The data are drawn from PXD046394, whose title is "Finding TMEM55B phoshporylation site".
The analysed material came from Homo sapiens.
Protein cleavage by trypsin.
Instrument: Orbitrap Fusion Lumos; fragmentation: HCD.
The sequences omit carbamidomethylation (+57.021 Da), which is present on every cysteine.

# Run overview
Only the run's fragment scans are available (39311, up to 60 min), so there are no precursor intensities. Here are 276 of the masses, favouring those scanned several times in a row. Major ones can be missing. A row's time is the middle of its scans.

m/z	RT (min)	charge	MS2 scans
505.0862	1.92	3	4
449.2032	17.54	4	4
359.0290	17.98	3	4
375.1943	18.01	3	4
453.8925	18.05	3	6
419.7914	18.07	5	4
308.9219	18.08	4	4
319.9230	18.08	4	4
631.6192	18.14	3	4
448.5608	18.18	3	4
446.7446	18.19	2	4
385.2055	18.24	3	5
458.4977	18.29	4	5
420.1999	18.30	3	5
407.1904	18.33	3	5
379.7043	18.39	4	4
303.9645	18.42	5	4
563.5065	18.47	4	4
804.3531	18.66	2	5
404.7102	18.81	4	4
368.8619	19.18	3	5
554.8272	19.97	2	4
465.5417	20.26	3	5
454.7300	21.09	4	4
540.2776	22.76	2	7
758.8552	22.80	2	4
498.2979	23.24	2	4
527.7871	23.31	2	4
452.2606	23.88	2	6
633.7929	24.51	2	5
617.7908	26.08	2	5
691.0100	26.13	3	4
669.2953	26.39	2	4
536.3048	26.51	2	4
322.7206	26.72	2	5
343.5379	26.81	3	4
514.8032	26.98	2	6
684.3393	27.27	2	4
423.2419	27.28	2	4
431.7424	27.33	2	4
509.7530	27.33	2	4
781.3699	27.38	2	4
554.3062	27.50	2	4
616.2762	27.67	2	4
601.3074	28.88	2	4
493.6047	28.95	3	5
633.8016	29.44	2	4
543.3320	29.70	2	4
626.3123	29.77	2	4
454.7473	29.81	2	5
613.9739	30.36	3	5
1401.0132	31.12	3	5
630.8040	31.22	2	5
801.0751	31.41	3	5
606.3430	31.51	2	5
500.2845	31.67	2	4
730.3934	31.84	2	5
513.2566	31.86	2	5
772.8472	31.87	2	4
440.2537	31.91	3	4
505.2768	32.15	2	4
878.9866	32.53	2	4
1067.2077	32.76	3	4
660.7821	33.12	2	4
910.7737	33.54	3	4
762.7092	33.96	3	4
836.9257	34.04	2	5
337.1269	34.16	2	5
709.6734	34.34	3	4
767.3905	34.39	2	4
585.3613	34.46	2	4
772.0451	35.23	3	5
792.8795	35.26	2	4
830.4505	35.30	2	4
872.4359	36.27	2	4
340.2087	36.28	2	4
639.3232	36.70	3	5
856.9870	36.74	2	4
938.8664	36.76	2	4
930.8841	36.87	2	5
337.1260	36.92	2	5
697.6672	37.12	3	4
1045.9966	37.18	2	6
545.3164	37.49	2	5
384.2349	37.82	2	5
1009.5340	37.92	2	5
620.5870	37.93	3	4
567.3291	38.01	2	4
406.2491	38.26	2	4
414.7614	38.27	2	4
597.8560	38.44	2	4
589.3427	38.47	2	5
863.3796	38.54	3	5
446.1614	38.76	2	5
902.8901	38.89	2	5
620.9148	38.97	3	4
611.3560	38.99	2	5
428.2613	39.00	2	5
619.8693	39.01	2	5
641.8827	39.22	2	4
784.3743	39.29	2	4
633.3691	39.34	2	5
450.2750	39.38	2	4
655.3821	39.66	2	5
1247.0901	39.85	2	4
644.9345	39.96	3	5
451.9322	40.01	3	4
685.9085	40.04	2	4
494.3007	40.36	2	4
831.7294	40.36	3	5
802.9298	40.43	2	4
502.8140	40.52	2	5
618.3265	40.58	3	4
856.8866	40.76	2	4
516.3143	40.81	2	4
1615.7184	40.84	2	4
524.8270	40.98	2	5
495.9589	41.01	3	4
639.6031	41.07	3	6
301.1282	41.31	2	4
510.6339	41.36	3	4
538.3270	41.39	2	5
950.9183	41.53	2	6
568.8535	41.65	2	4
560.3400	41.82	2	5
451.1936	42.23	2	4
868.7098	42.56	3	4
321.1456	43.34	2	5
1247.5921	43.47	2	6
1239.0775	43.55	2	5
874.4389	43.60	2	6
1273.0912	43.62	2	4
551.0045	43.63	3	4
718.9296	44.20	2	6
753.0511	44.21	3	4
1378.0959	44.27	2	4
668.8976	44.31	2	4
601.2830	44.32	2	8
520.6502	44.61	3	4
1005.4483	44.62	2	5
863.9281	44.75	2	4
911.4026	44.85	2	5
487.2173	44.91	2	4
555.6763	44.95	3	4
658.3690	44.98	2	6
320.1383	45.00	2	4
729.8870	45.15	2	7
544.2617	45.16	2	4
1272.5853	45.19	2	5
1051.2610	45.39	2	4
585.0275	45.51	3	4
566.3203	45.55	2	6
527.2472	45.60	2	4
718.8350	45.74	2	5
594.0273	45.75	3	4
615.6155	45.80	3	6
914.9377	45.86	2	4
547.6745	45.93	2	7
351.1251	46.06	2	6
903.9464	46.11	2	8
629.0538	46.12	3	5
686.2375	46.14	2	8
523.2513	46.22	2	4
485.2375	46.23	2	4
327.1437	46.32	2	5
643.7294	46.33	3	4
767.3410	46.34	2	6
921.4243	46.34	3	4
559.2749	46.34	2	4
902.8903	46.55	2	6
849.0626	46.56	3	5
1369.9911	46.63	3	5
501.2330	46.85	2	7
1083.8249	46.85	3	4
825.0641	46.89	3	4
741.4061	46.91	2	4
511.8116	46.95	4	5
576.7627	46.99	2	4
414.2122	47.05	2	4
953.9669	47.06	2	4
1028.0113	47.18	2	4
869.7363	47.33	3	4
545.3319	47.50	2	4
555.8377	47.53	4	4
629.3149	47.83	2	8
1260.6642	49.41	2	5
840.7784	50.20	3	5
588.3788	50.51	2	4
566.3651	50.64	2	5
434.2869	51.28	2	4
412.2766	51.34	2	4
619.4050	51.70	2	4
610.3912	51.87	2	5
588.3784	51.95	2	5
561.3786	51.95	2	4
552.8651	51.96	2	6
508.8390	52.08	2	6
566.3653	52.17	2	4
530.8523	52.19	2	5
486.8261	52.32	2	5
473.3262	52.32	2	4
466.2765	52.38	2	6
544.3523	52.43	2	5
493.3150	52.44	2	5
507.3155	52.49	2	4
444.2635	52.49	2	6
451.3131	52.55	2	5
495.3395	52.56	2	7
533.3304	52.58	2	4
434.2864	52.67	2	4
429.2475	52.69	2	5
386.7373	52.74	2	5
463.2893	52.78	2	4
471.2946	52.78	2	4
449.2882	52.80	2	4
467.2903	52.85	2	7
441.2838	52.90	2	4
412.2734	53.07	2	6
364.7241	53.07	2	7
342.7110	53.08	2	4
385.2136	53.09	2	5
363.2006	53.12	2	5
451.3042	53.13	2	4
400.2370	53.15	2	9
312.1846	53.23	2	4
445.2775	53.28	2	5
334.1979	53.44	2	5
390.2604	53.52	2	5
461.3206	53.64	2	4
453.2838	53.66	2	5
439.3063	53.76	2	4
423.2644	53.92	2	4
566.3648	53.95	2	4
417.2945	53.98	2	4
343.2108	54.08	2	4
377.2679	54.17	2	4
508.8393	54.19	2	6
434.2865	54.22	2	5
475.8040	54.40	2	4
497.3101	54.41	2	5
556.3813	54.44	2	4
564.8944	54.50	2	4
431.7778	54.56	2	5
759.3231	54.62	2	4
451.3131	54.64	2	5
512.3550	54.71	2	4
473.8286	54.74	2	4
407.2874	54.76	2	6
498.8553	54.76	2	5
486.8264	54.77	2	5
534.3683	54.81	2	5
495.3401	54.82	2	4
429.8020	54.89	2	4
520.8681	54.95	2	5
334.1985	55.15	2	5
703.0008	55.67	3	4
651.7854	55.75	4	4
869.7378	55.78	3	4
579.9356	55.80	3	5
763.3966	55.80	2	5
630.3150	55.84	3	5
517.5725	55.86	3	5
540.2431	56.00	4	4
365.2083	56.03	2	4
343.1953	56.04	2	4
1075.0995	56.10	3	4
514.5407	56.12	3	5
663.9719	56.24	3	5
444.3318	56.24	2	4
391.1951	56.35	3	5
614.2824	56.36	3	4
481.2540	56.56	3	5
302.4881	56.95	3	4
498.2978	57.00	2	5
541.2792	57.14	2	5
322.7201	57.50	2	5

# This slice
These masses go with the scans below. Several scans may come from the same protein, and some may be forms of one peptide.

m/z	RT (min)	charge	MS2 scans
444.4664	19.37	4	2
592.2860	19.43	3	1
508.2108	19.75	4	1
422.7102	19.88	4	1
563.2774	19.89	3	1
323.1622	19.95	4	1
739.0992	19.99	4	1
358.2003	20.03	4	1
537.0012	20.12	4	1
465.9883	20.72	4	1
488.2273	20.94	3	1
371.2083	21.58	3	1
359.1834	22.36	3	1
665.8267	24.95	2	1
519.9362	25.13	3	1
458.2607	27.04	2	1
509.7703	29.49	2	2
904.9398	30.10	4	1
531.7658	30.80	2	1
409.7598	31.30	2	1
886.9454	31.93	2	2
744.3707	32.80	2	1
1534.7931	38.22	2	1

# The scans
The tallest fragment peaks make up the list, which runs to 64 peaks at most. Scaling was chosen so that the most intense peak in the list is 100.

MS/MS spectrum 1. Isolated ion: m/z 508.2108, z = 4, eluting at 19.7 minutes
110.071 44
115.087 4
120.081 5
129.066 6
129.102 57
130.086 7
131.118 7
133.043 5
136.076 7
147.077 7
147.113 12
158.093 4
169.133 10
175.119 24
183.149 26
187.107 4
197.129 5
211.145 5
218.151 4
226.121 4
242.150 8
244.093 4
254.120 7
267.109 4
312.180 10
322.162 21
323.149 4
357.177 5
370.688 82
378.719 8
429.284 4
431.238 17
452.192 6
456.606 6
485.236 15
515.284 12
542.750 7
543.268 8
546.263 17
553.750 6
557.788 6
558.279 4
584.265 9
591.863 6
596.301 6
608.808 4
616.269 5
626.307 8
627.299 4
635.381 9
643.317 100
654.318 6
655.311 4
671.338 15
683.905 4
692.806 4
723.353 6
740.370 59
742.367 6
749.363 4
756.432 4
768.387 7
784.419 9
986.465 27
Top candidate: GQHEMSEM(ox)DGRWEEHR
Estimated confidence: highly likely, 85%
Also possible: another sequence or form (less likely, 15%)
Protein: Desmoglein-2 (DSG2, Q14126)
Peaks accounted for:
m/z 175.119: y1
m/z 312.180: y2
m/z 485.236: y7^2
m/z 542.750: y8^2
m/z 616.269: y9^2
m/z 323.149: b3
m/z 452.192: b4
m/z 158.093: a2
m/z 110.071: immonium H

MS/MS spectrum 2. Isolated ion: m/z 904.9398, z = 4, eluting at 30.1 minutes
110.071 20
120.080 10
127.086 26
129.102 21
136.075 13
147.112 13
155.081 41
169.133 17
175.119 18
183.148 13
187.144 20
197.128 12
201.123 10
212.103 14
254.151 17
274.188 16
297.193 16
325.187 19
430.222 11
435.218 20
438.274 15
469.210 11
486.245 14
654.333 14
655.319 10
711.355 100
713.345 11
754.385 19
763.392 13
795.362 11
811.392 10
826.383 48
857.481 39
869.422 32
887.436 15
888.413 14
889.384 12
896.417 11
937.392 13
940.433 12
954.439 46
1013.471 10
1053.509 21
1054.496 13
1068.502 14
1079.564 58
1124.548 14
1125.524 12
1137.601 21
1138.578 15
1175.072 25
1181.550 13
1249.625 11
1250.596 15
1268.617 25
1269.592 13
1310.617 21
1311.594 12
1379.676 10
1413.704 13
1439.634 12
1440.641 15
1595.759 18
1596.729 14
Top candidate: GPVQEDKGEQLSPGGLLCGVGVEGEAVQN(deam)GPASHSR
Estimated confidence: almost certain, 99%
Protein: Raftlin (RFTN1, Q14699)
Peaks accounted for:
m/z 175.119: y1
m/z 486.245: y4
m/z 654.333: y6
m/z 711.355: y7
m/z 826.383: y8
m/z 954.439: y9
m/z 1053.509: y10
m/z 1124.548: y11
m/z 1310.617: y13
m/z 1439.634: y14
m/z 1595.759: y16
m/z 713.345: y21^3
m/z 1175.072: y24^2
m/z 155.081: b2
m/z 254.151: b3
m/z 754.385: b7
m/z 811.392: b8
m/z 940.433: b9
m/z 1068.502: b10
m/z 1268.617: b12
m/z 469.210: y4-17
m/z 1250.596: b12-18
m/z 127.086: a2
m/z 169.133: internal PV-28
m/z 197.128: internal PV
m/z 201.123: internal LS
m/z 212.103: internal PGG
m/z 325.187: internal PVQ
m/z 438.274: internal PGGLL
m/z 110.071: immonium H
m/z 1440.641: y14+i

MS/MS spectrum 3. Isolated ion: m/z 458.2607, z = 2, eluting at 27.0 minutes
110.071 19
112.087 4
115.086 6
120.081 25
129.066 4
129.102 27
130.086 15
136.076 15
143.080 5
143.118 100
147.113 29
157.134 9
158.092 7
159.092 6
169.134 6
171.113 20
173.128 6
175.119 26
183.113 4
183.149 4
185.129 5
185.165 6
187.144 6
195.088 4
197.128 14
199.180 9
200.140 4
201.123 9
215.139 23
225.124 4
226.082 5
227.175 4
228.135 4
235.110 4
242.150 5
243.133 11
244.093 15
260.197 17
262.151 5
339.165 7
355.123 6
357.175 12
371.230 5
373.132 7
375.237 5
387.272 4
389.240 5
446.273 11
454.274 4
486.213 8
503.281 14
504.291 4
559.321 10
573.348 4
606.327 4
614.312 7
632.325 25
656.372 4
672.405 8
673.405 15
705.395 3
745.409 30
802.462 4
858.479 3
Top candidate: GLLENELK
Estimated confidence: almost certain, 99%
Protein: LIM and cysteine-rich domains protein 1 (LMCD1, Q9NZU5)
Peaks accounted for:
m/z 147.113: y1
m/z 260.197: y2
m/z 389.240: y3
m/z 503.281: y4
m/z 632.325: y5
m/z 745.409: y6
m/z 171.113: b2
m/z 129.102: y1-18
m/z 130.086: y1-17
m/z 371.230: y3-18
m/z 614.312: y5-18
m/z 143.118: a2
m/z 339.165: internal LEN-18
m/z 357.175: internal LEN

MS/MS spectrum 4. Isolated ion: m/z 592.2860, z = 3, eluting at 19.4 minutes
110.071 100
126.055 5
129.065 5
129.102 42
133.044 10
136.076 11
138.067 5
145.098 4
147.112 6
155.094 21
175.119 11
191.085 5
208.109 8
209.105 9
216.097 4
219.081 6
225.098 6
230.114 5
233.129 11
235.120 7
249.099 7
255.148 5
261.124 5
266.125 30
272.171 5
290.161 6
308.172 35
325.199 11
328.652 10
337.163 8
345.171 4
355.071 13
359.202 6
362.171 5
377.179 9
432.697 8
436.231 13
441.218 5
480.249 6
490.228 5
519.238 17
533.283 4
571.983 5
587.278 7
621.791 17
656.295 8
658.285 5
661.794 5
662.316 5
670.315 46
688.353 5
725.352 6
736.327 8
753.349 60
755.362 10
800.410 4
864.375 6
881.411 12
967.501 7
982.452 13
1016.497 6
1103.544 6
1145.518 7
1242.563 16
Top candidate: VAHQPPYTQPHCSPR
Estimated confidence: almost certain, 99%
Protein: Erbin (ERBIN, Q96RT1)
Peaks accounted for:
m/z 175.119: y1
m/z 272.171: y2
m/z 359.202: y3
m/z 519.238: y4
m/z 656.295: y5
m/z 328.652: y5^2
m/z 753.349: y6
m/z 377.179: y6^2
m/z 881.411: y7
m/z 982.452: y8
m/z 1145.518: y9
m/z 1242.563: y10
m/z 621.791: y10^2
m/z 670.315: y11^2
m/z 308.172: b3
m/z 436.231: b4
m/z 533.283: b5
m/z 255.148: y2-17
m/z 736.327: y6-17
m/z 864.375: y7-17
m/z 432.697: y7-17^2
m/z 661.794: y11-17^2
m/z 290.161: b3-18
m/z 209.105: internal AH
m/z 230.114: internal TQ
m/z 233.129: internal PY-28
m/z 235.120: internal PH
m/z 261.124: internal PY
m/z 266.125: internal HQ
m/z 337.163: internal AHQ
m/z 362.171: internal PYT
m/z 490.228: internal PYTQ
m/z 110.071: immonium H
m/z 133.044: immonium C(cam)
m/z 136.076: immonium Y

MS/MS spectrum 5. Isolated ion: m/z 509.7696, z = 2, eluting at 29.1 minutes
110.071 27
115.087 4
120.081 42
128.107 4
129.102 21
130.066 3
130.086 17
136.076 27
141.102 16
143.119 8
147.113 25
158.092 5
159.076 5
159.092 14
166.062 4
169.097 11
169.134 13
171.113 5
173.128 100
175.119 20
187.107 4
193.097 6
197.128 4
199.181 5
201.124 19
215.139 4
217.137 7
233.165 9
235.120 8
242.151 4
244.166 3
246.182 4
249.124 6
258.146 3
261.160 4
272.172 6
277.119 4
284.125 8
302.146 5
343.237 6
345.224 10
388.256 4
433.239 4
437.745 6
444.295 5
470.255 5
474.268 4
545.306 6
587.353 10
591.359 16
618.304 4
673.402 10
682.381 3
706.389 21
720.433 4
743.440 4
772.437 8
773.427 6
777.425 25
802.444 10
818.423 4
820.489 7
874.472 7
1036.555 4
Top candidate: GSPADFVGLR
Estimated confidence: almost certain, 99%
Protein: Regulator of G-protein signaling 12 (RGS12, O14924)
Peaks accounted for:
m/z 175.119: y1
m/z 345.224: y3
m/z 444.295: y4
m/z 591.359: y5
m/z 706.389: y6
m/z 777.425: y7
m/z 874.472: y8
m/z 437.745: y8^2
m/z 158.092: y1-17
m/z 284.125: internal PAD
m/z 120.081: immonium F

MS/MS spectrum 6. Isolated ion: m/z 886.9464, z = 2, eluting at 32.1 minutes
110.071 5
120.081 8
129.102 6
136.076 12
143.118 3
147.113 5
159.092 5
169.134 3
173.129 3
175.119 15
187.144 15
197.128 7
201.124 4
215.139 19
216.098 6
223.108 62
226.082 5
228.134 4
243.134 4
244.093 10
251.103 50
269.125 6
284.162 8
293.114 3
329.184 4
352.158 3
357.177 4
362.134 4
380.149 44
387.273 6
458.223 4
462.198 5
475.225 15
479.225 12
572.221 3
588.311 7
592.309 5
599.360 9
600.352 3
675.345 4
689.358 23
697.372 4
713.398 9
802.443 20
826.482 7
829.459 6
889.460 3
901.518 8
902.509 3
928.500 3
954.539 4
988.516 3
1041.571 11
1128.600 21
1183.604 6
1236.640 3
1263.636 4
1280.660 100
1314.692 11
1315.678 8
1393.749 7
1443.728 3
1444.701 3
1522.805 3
Top candidate: TLNEWSSQINPDLVR isolated at M+1
Estimated confidence: highly likely, 90%
Protein: Glutamate--cysteine ligase regulatory subunit (GCLM, P48507)
Peaks accounted for:
m/z 175.119: y1
m/z 387.273: y3
m/z 599.360: y5
m/z 713.398: y6
m/z 826.482: y7
m/z 954.539: y8
m/z 1041.571: y9
m/z 1128.600: y10
m/z 1314.692: y11
m/z 1443.728: y12
m/z 215.139: b2
m/z 329.184: b3
m/z 458.223: b4
m/z 197.128: b2-18
m/z 187.144: a2
m/z 357.177: internal LNE
m/z 159.092: immonium W

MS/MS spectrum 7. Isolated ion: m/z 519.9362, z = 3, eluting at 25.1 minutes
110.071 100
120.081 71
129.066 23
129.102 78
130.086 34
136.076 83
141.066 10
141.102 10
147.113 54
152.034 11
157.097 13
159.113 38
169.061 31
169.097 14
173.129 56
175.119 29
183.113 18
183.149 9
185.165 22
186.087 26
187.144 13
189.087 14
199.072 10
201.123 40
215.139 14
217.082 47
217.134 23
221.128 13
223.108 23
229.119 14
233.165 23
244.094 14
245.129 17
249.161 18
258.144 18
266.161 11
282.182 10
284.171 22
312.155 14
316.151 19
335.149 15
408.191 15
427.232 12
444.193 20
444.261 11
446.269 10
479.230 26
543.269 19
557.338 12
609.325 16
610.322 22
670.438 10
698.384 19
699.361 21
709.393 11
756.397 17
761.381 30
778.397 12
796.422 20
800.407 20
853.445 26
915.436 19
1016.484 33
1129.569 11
Top candidate: LSEVITDTGVVCHK
Estimated confidence: almost certain, 99%
Protein: Ras GTPase-activating protein 3 (RASA3, Q14644)
Peaks accounted for:
m/z 147.113: y1
m/z 284.171: y2
m/z 543.269: y4
m/z 699.361: y6
m/z 800.407: y7
m/z 915.436: y8
m/z 1016.484: y9
m/z 1129.569: y10
m/z 201.123: b2
m/z 129.102: y1-18
m/z 130.086: y1-17
m/z 266.161: y2-18
m/z 183.113: b2-18
m/z 312.155: b3-18
m/z 173.129: a2
m/z 258.144: internal TGV
m/z 316.151: internal SEV
m/z 110.071: immonium H

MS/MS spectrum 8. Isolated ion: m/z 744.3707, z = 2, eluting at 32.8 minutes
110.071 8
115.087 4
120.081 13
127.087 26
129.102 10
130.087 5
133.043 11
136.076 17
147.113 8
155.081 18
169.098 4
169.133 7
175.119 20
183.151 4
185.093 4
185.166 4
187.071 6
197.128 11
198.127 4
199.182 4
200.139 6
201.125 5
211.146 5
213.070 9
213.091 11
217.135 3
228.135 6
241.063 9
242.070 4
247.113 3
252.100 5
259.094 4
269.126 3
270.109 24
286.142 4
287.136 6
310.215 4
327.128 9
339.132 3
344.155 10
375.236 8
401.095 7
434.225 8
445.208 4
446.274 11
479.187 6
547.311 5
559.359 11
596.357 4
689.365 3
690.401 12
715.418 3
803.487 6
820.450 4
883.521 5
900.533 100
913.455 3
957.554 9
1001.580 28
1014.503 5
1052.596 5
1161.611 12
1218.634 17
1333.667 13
Top candidate: GPDGCTPLMLASLR
Estimated confidence: almost certain, 99%
Protein: Neurogenic locus notch homolog protein 2 (NOTCH2, Q04721)
Peaks accounted for:
m/z 175.119: y1
m/z 375.236: y3
m/z 446.274: y4
m/z 559.359: y5
m/z 690.401: y6
m/z 803.487: y7
m/z 900.533: y8
m/z 1001.580: y9
m/z 1161.611: y10
m/z 1218.634: y11
m/z 1333.667: y12
m/z 155.081: b2
m/z 270.109: b3
m/z 327.128: b4
m/z 883.521: y8-17
m/z 252.100: b3-18
m/z 127.087: a2
m/z 183.151: internal PL-28
m/z 201.125: internal SL
m/z 211.146: internal PL
m/z 133.043: immonium C(cam)

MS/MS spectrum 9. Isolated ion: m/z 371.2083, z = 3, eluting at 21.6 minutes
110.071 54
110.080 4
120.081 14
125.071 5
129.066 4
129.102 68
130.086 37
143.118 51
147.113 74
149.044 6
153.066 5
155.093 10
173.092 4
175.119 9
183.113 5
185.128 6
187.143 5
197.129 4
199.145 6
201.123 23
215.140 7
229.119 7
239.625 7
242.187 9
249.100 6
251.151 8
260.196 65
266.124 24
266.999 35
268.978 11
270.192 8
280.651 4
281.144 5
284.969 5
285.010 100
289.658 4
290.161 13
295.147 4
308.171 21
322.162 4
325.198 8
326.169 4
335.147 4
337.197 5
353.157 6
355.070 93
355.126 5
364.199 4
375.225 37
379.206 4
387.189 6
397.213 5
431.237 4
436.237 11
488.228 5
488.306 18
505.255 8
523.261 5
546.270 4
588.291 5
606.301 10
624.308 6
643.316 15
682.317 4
Top candidate: GIHQSTIDLK
Estimated confidence: almost certain, 99%
Protein: E3 ubiquitin/ISG15 ligase TRIM25 (TRIM25, Q14258)
Peaks accounted for:
m/z 147.113: y1
m/z 260.196: y2
m/z 375.225: y3
m/z 488.306: y4
m/z 308.171: b3
m/z 523.261: b5
m/z 624.308: b6
m/z 129.102: y1-18
m/z 130.086: y1-17
m/z 242.187: y2-18
m/z 290.161: b3-18
m/z 505.255: b5-18
m/z 606.301: b6-18
m/z 143.118: a2
m/z 187.143: internal TI-28
m/z 197.129: internal TI-18
m/z 201.123: internal ID-28
m/z 215.140: internal TI
m/z 229.119: internal ID
m/z 251.151: internal IH
m/z 266.124: internal HQ
m/z 335.147: internal HQS-18
m/z 353.157: internal HQS
m/z 379.206: internal IHQ
m/z 110.071: immonium H

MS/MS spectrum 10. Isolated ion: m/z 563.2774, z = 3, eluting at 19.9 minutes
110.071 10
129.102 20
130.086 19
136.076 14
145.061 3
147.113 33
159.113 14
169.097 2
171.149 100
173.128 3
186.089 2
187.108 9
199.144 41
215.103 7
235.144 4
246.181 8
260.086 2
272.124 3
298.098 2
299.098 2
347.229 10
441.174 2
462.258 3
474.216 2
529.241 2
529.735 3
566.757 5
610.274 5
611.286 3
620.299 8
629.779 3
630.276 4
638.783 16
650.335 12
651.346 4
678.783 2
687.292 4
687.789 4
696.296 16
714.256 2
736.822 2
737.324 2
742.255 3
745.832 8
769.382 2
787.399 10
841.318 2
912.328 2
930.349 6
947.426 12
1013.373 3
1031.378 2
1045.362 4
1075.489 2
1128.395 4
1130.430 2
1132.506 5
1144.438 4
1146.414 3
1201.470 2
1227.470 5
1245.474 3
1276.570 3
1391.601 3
Top candidate: SVYVPGNHTHQASYK
Estimated confidence: about even, 45%
Also possible: another sequence or form (about even, 55%)
Protein: Sec1 family domain-containing protein 2 (SCFD2, Q8WU76), if the peptide is right
Peaks accounted for:
m/z 147.113: y1
m/z 620.299: y11^2
m/z 187.108: b2
m/z 129.102: y1-18
m/z 130.086: y1-17
m/z 611.286: y11-18^2
m/z 169.097: b2-18
m/z 1075.489: b10-17
m/z 159.113: a2
m/z 110.071: immonium H
m/z 136.076: immonium Y

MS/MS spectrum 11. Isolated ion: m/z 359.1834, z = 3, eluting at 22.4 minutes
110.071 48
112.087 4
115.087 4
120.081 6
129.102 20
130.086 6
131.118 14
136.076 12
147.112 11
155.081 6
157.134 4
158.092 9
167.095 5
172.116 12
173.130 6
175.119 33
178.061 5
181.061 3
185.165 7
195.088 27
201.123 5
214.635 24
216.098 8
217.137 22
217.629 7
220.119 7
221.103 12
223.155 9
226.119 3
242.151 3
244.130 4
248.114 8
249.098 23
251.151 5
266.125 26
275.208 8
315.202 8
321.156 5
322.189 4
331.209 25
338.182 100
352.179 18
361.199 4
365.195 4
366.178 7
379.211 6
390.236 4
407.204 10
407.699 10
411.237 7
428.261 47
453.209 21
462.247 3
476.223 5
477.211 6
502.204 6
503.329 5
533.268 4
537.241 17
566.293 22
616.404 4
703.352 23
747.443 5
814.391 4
Top candidate: MLQHIDYR
Estimated confidence: almost certain, 99%
Protein: Small nuclear ribonucleoprotein-associated proteins B and B' (SNRPB, P14678) (or a close relative)
Peaks accounted for:
m/z 175.119: y1
m/z 338.182: y2
m/z 453.209: y3
m/z 566.293: y4
m/z 703.352: y5
m/z 352.179: y5^2
m/z 158.092: y1-17
m/z 321.156: y2-17
m/z 814.391: y6-17
m/z 407.204: y6-18^2
m/z 407.699: y6-17^2
m/z 217.137: a2
m/z 223.155: internal HI-28
m/z 242.151: internal LQ
m/z 251.151: internal HI
m/z 266.125: internal QH
m/z 366.178: internal HID
m/z 379.211: internal LQH
m/z 110.071: immonium H
m/z 112.087: immonium R-17
m/z 136.076: immonium Y

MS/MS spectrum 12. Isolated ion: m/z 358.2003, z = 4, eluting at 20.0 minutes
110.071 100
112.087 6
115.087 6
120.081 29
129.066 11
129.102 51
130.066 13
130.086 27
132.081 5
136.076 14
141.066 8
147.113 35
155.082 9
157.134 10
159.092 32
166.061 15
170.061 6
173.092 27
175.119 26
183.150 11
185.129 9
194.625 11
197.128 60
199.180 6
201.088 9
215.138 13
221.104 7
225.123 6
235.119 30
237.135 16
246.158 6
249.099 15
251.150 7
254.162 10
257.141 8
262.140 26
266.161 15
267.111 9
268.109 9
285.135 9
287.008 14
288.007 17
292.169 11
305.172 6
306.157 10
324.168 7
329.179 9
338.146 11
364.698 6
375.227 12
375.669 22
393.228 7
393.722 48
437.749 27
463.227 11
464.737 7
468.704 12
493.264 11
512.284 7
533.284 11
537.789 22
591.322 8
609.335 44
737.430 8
Top candidate: ELIAEHKPHIDK
Estimated confidence: almost certain, 99%
Protein: Dystonin (DST, Q03001)
Peaks accounted for:
m/z 147.113: y1
m/z 262.140: y2
m/z 375.227: y3
m/z 512.284: y4
m/z 609.335: y5
m/z 305.172: y5^2
m/z 737.430: y6
m/z 437.749: y7^2
m/z 292.169: y7^3
m/z 537.789: y9^2
m/z 129.102: y1-18
m/z 130.086: y1-17
m/z 591.322: y5-18
m/z 493.264: y8-18^2
m/z 225.123: b2-18
m/z 215.138: a2
m/z 338.146: internal AEH
m/z 463.227: internal PHID
m/z 110.071: immonium H

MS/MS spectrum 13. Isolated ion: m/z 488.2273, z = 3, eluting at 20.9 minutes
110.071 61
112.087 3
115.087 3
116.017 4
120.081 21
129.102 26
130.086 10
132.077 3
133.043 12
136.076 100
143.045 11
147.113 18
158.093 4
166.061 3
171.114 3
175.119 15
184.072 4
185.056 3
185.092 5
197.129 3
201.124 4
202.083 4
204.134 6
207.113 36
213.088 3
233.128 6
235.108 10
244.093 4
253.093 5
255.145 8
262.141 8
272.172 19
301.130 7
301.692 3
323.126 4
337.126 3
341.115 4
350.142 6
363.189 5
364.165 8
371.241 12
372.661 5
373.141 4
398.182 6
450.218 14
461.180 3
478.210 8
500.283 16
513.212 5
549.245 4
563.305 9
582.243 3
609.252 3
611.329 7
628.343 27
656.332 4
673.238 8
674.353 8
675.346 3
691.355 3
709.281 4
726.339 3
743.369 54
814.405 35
Top candidate: IM(ox)HDCVQLSTDK
Estimated confidence: almost certain, 99%
Protein: Regulator of G-protein signaling 12 (RGS12, O14924)
Peaks accounted for:
m/z 147.113: y1
m/z 262.141: y2
m/z 363.189: y3
m/z 450.218: y4
m/z 563.305: y5
m/z 691.355: y6
m/z 398.182: b3
m/z 513.212: b4
m/z 673.238: b5
m/z 337.126: b5^2
m/z 129.102: y1-18
m/z 130.086: y1-17
m/z 197.129: b2-64
m/z 233.128: a2
m/z 110.071: immonium H
m/z 133.043: immonium C(cam)

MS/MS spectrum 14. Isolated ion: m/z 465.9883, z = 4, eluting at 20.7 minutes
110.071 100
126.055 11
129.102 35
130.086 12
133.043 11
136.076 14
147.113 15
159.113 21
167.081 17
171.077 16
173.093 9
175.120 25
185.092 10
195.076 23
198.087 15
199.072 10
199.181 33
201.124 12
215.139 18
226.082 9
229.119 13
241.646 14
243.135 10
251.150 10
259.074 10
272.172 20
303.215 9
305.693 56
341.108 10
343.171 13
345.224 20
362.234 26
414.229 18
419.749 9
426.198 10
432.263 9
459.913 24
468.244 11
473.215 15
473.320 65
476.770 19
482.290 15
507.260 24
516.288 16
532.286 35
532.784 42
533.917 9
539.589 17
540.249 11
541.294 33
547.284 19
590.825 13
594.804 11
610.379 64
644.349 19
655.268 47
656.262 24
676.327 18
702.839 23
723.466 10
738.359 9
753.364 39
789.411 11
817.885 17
Top candidate: LLETTDRPD(-h2o)GHQNNLR
Estimated confidence: less likely, 30%
Also possible: another sequence or form (more likely than not, 70%)
Protein: Importin subunit beta-1 (KPNB1, Q14974), if the peptide is right
Peaks accounted for:
m/z 175.120: y1
m/z 516.288: y4
m/z 644.349: y5
m/z 594.804: y10^2
m/z 702.839: y12^2
m/z 753.364: y13^2
m/z 817.885: y14^2
m/z 199.181: a2
m/z 110.071: immonium H

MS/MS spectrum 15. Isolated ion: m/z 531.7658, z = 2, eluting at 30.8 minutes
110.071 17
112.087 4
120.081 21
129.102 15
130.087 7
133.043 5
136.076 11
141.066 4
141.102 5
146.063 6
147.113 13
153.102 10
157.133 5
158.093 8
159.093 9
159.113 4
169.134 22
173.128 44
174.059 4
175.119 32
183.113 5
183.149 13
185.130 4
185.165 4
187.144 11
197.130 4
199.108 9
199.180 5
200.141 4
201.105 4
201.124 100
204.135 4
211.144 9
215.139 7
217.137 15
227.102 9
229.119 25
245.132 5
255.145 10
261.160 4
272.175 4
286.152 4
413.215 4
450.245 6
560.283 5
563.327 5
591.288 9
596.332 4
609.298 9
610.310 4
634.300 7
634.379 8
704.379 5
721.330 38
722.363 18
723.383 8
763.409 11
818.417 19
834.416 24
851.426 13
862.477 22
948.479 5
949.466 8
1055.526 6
Top candidate: DILSGLCER
Estimated confidence: almost certain, 99%
Protein: Regulator of G-protein signaling 12 (RGS12, O14924)
Peaks accounted for:
m/z 175.119: y1
m/z 634.300: y5
m/z 721.330: y6
m/z 834.416: y7
m/z 229.119: b2
m/z 158.093: y1-17
m/z 286.152: y2-18
m/z 201.124: a2
m/z 112.087: immonium R-17
m/z 133.043: immonium C(cam)

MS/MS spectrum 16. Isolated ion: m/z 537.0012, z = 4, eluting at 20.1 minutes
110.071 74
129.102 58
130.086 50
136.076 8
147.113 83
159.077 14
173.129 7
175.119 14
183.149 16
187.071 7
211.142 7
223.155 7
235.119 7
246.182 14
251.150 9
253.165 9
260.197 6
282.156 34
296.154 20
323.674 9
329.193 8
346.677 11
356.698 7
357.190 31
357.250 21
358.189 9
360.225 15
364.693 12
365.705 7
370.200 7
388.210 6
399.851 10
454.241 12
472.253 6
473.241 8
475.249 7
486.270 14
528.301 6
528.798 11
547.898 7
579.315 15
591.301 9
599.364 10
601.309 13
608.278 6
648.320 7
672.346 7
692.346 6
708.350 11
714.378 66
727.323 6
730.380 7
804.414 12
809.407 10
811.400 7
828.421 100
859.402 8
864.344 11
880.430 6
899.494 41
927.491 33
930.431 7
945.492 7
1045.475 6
Top candidate: RAEPHTPSSHDAEEDEPLK
Estimated confidence: almost certain, 99%
Protein: Serine/threonine-protein phosphatase 6 regulatory ankyrin repeat subunit C (ANKRD52, Q8NB46)
Peaks accounted for:
m/z 147.113: y1
m/z 260.197: y2
m/z 357.250: y3
m/z 601.309: y5
m/z 859.402: y7
m/z 930.431: y8
m/z 1045.475: y9
m/z 727.323: y13^2
m/z 357.190: b3
m/z 454.241: b4
m/z 591.301: b5
m/z 296.154: b5^2
m/z 692.346: b6
m/z 346.677: b6^2
m/z 608.278: b11^2
m/z 129.102: y1-18
m/z 130.086: y1-17
m/z 329.193: a3
m/z 110.071: immonium H
Apparently also in the isolation window: LRSEIDNVK, charge 2, m/z 537.30; its peaks: y2 246.182, y3 360.225, y4 475.249, b4 486.270, b6 714.378, y7 804.414, b7 828.421, b8 927.491

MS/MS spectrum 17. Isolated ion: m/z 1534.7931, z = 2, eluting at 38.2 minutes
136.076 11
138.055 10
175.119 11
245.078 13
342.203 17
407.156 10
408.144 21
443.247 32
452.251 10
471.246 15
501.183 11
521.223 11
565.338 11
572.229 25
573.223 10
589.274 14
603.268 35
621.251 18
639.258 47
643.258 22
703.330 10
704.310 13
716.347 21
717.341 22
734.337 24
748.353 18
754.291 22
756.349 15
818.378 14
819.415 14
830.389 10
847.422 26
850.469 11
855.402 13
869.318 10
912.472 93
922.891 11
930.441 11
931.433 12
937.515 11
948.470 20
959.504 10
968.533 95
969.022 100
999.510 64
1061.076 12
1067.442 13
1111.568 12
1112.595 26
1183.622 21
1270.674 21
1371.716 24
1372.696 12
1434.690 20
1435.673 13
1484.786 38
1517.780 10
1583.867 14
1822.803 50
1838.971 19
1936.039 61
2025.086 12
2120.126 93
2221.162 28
Top candidate: LLDEYNVTPSPPGTVLTSALSPVICGPNR isolated at M+1
Estimated confidence: almost certain, 99%
Protein: Neurogenic locus notch homolog protein 2 (NOTCH2, Q04721)
Peaks accounted for:
m/z 175.119: y1
m/z 603.268: y5
m/z 716.347: y6
m/z 912.472: y8
m/z 999.510: y9
m/z 1112.595: y10
m/z 1183.622: y11
m/z 1270.674: y12
m/z 1371.716: y13
m/z 1484.786: y14
m/z 1583.867: y15
m/z 1838.971: y18
m/z 1936.039: y19
m/z 968.533: y19^2
m/z 2120.126: y21
m/z 2221.162: y22
m/z 342.203: b3
m/z 471.246: b4
m/z 748.353: b6
m/z 847.422: b7
m/z 948.470: b8
m/z 959.504: y19-18^2
m/z 830.389: b7-17
m/z 930.441: b8-18
m/z 931.433: b8-17
m/z 245.078: internal DE
m/z 407.156: internal EYN
m/z 408.144: internal DEY
m/z 452.251: internal PPGTV
m/z 521.223: internal LDEY
m/z 565.338: internal PPGTVL
m/z 136.076: immonium Y

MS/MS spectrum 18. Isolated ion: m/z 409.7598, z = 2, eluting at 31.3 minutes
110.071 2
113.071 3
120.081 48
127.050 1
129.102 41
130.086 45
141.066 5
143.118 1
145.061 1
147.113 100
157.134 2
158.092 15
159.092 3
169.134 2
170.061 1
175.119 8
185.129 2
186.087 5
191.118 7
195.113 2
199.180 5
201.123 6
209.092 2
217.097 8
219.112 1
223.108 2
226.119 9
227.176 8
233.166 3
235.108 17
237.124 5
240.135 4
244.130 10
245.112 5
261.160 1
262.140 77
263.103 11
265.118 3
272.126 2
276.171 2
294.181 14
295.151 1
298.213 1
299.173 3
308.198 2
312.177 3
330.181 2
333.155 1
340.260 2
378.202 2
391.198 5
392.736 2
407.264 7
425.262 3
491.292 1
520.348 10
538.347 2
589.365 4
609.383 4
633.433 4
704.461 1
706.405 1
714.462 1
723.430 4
Top candidate: NALLLFK
Estimated confidence: almost certain, 99%
Protein: FHF complex subunit HOOK-interacting protein 1A (FHIP1A, Q05DH4)
Peaks accounted for:
m/z 147.113: y1
m/z 294.181: y2
m/z 407.264: y3
m/z 520.348: y4
m/z 633.433: y5
m/z 186.087: b2
m/z 299.173: b3
m/z 129.102: y1-18
m/z 130.086: y1-17
m/z 276.171: y2-18
m/z 158.092: a2
m/z 157.134: internal AL-28
m/z 185.129: internal AL
m/z 199.180: internal LL-28
m/z 227.176: internal LL
m/z 233.166: internal LF-28
m/z 261.160: internal LF
m/z 298.213: internal ALL
m/z 340.260: internal LLL
m/z 120.081: immonium F

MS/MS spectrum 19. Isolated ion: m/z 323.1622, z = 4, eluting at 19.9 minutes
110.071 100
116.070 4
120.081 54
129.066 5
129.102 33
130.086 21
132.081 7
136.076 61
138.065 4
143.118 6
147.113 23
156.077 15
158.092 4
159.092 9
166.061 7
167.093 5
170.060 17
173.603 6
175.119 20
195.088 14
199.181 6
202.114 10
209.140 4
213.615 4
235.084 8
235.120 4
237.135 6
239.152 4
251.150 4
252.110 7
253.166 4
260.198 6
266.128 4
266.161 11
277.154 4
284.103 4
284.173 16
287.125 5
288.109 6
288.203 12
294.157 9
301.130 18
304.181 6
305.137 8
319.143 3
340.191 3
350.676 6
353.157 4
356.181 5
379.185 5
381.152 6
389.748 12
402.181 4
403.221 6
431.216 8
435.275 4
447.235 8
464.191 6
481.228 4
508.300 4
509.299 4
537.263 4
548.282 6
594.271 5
Top candidate: LTNHEFTYHK
Estimated confidence: almost certain, 99%
Protein: Ras GTPase-activating protein 3 (RASA3, Q14644)
Peaks accounted for:
m/z 147.113: y1
m/z 284.173: y2
m/z 447.235: y3
m/z 548.282: y4
m/z 481.228: y7^2
m/z 129.102: y1-18
m/z 130.086: y1-17
m/z 266.161: y2-18
m/z 266.128: y4-17^2
m/z 252.110: internal NH
m/z 301.130: internal YH
m/z 353.157: internal TNH
m/z 381.152: internal NHE
m/z 110.071: immonium H
m/z 120.081: immonium F
m/z 136.076: immonium Y

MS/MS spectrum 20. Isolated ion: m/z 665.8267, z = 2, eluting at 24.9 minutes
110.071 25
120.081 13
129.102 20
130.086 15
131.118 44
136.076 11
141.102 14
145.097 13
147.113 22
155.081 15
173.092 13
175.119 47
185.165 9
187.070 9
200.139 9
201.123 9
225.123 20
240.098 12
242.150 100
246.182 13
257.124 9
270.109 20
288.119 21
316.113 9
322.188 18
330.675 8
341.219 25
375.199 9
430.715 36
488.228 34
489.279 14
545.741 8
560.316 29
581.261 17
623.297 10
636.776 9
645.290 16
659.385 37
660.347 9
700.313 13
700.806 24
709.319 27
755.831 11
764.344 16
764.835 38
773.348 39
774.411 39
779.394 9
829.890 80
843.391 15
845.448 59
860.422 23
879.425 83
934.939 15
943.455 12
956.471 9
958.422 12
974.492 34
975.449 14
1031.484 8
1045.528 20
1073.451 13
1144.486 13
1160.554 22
Top candidate: LWDHATMTEVK
Estimated confidence: highly likely, 90%
Protein: Serine-threonine kinase receptor-associated protein (STRAP, Q9Y3F4)
Peaks accounted for:
m/z 147.113: y1
m/z 246.182: y2
m/z 779.394: y7
m/z 1031.484: y9
m/z 623.297: b5
m/z 129.102: y1-18
m/z 130.086: y1-17
m/z 110.071: immonium H
Apparently also in the isolation window: ATDAEADVASLNR, charge 2, m/z 666.82; its peaks: b2 173.092, y1 175.119, b3 288.119, y4 489.279, y5 560.316, y6 659.385, y7 774.411, y8 845.448, y9 974.492, y10 1045.528, y11 1160.554

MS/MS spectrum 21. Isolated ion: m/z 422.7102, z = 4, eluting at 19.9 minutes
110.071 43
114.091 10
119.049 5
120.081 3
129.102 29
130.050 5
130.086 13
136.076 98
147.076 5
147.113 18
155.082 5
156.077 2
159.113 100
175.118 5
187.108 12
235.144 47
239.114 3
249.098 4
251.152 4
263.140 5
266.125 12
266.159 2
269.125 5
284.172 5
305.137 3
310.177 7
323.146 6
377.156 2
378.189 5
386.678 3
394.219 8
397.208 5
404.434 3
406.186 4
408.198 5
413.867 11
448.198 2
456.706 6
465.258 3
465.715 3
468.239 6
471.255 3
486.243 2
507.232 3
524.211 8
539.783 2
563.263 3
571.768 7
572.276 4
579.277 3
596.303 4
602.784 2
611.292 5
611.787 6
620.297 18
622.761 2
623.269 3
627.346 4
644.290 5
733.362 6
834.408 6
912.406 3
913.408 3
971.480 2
Top candidate: SVYVPGNHTHQASYK
Estimated confidence: almost certain, 99%
Protein: Sec1 family domain-containing protein 2 (SCFD2, Q8WU76)
Peaks accounted for:
m/z 147.113: y1
m/z 310.177: y2
m/z 397.208: y3
m/z 468.239: y4
m/z 596.303: y5
m/z 733.362: y6
m/z 834.408: y7
m/z 971.480: y8
m/z 486.243: y8^2
m/z 571.768: y10^2
m/z 620.297: y11^2
m/z 413.867: y11^3
m/z 187.108: b2
m/z 129.102: y1-18
m/z 130.086: y1-17
m/z 147.076: y2-17^2
m/z 579.277: y5-17
m/z 563.263: y10-17^2
m/z 611.292: y11-18^2
m/z 611.787: y11-17^2
m/z 159.113: a2
m/z 155.082: internal PG
m/z 235.144: internal VY-28
m/z 239.114: internal HT
m/z 263.140: internal VY
m/z 266.125: internal HQ
m/z 269.125: internal PGN
m/z 406.186: internal PGNH
m/z 507.232: internal PGNHT
m/z 644.290: internal PGNHTH
m/z 110.071: immonium H
m/z 136.076: immonium Y

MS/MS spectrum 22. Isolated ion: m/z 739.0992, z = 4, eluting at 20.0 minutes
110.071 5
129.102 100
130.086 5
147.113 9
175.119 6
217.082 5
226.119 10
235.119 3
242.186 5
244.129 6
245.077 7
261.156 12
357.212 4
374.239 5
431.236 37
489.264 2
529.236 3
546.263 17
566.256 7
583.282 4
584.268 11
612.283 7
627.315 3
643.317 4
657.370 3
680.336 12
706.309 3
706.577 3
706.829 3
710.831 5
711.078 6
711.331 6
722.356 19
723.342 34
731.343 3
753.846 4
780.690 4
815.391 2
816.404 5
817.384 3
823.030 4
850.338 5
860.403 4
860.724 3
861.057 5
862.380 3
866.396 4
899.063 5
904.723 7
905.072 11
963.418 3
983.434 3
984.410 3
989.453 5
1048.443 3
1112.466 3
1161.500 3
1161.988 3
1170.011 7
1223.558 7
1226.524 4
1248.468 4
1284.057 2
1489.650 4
Top candidate: LKDEETNEDSGRDLKPHEDQQDINK
Estimated confidence: almost certain, 99%
Protein: Erbin (ERBIN, Q96RT1)
Peaks accounted for:
m/z 147.113: y1
m/z 261.156: y2
m/z 374.239: y3
m/z 489.264: y4
m/z 860.403: y7
m/z 989.453: y8
m/z 1223.558: y10
m/z 612.283: y10^2
m/z 627.315: y16^3
m/z 866.396: y22^3
m/z 904.723: y23^3
m/z 710.831: y24^4
m/z 242.186: b2
m/z 357.212: b3
m/z 1161.500: b10
m/z 1489.650: b13
m/z 860.724: b22^3
m/z 129.102: y1-18
m/z 130.086: y1-17
m/z 244.129: y2-17
m/z 235.119: b4-17^2
m/z 110.071: immonium H
m/z 711.078: y24^4+i
m/z 711.331: y24^4+2i
m/z 861.057: b22^3+i

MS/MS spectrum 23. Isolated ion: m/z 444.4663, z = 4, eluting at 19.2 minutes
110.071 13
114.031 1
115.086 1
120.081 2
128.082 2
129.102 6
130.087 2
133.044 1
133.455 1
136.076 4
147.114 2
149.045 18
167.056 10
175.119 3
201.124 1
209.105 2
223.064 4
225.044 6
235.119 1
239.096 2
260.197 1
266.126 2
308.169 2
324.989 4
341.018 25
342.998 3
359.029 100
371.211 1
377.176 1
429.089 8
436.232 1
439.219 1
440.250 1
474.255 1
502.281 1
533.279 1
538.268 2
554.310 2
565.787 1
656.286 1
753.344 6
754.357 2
Same neutral mass as scan 4, in a different charge state and at about the same time. Shared peaks include that scan's b3, b4, b5, y1, y5, y6 and y6^2.
Top candidate: VAHQPPYTQPHCSPR
Estimated confidence: highly likely, 90%
Protein: Erbin (ERBIN, Q96RT1)
Peaks accounted for:
m/z 175.119: y1
m/z 656.286: y5
m/z 753.344: y6
m/z 377.176: y6^2
m/z 308.169: b3
m/z 436.232: b4
m/z 533.279: b5
m/z 439.219: b8-17^2
m/z 110.071: immonium H
m/z 133.044: immonium C(cam)
m/z 136.076: immonium Y

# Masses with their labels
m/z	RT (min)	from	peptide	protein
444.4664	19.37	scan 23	VAHQPPYTQPHCSPR	ERBIN
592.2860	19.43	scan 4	VAHQPPYTQPHCSPR	ERBIN
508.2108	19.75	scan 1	GQHEMSEM(ox)DGRWEEHR	DSG2
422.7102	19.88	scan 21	SVYVPGNHTHQASYK	SCFD2
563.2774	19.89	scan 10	SVYVPGNHTHQASYK (only a guess)	SCFD2, if the peptide is right
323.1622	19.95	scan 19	LTNHEFTYHK	RASA3
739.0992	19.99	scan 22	LKDEETNEDSGRDLKPHEDQQDINK	ERBIN
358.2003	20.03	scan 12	ELIAEHKPHIDK	DST
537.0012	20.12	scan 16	RAEPHTPSSHDAEEDEPLK	ANKRD52
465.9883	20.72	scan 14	LLETTDRPD(-h2o)GHQNNLR (only a guess)	KPNB1, if the peptide is right
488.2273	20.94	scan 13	IM(ox)HDCVQLSTDK	RGS12
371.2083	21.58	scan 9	GIHQSTIDLK	TRIM25
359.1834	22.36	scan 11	MLQHIDYR	SNRPB (or a close relative)
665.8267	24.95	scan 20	LWDHATMTEVK	STRAP
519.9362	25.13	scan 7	LSEVITDTGVVCHK	RASA3
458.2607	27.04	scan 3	GLLENELK	LMCD1
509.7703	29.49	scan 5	GSPADFVGLR	RGS12
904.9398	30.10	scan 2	GPVQEDKGEQLSPGGLLCGVGVEGEAVQN(deam)GPASHSR	RFTN1
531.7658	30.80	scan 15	DILSGLCER	RGS12
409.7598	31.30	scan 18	NALLLFK	FHIP1A
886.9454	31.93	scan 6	TLNEWSSQINPDLVR isolated at M+1	GCLM
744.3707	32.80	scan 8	GPDGCTPLMLASLR	NOTCH2
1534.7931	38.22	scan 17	LLDEYNVTPSPPGTVLTSALSPVICGPNR isolated at M+1	NOTCH2

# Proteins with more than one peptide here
- Scans 4, 22 and 23: 2 peptides of Erbin (ERBIN, Q96RT1). These scans cover residues 505-529 and 1298-1312 of its 1412 residues.
- Scans 5, 13 and 15: 3 peptides of Regulator of G-protein signaling 12 (RGS12, O14924). These scans cover residues 50-59, 276-287 and 986-994 of its 1447 residues.
- Scans 7 and 19: 2 peptides of Ras GTPase-activating protein 3 (RASA3, Q14644). These scans cover residues 133-146 and 605-614 of its 834 residues.
- Scans 8 and 17: 2 peptides of Neurogenic locus notch homolog protein 2 (NOTCH2, Q04721). These scans cover residues 1825-1838 and 2061-2089 of its 2471 residues.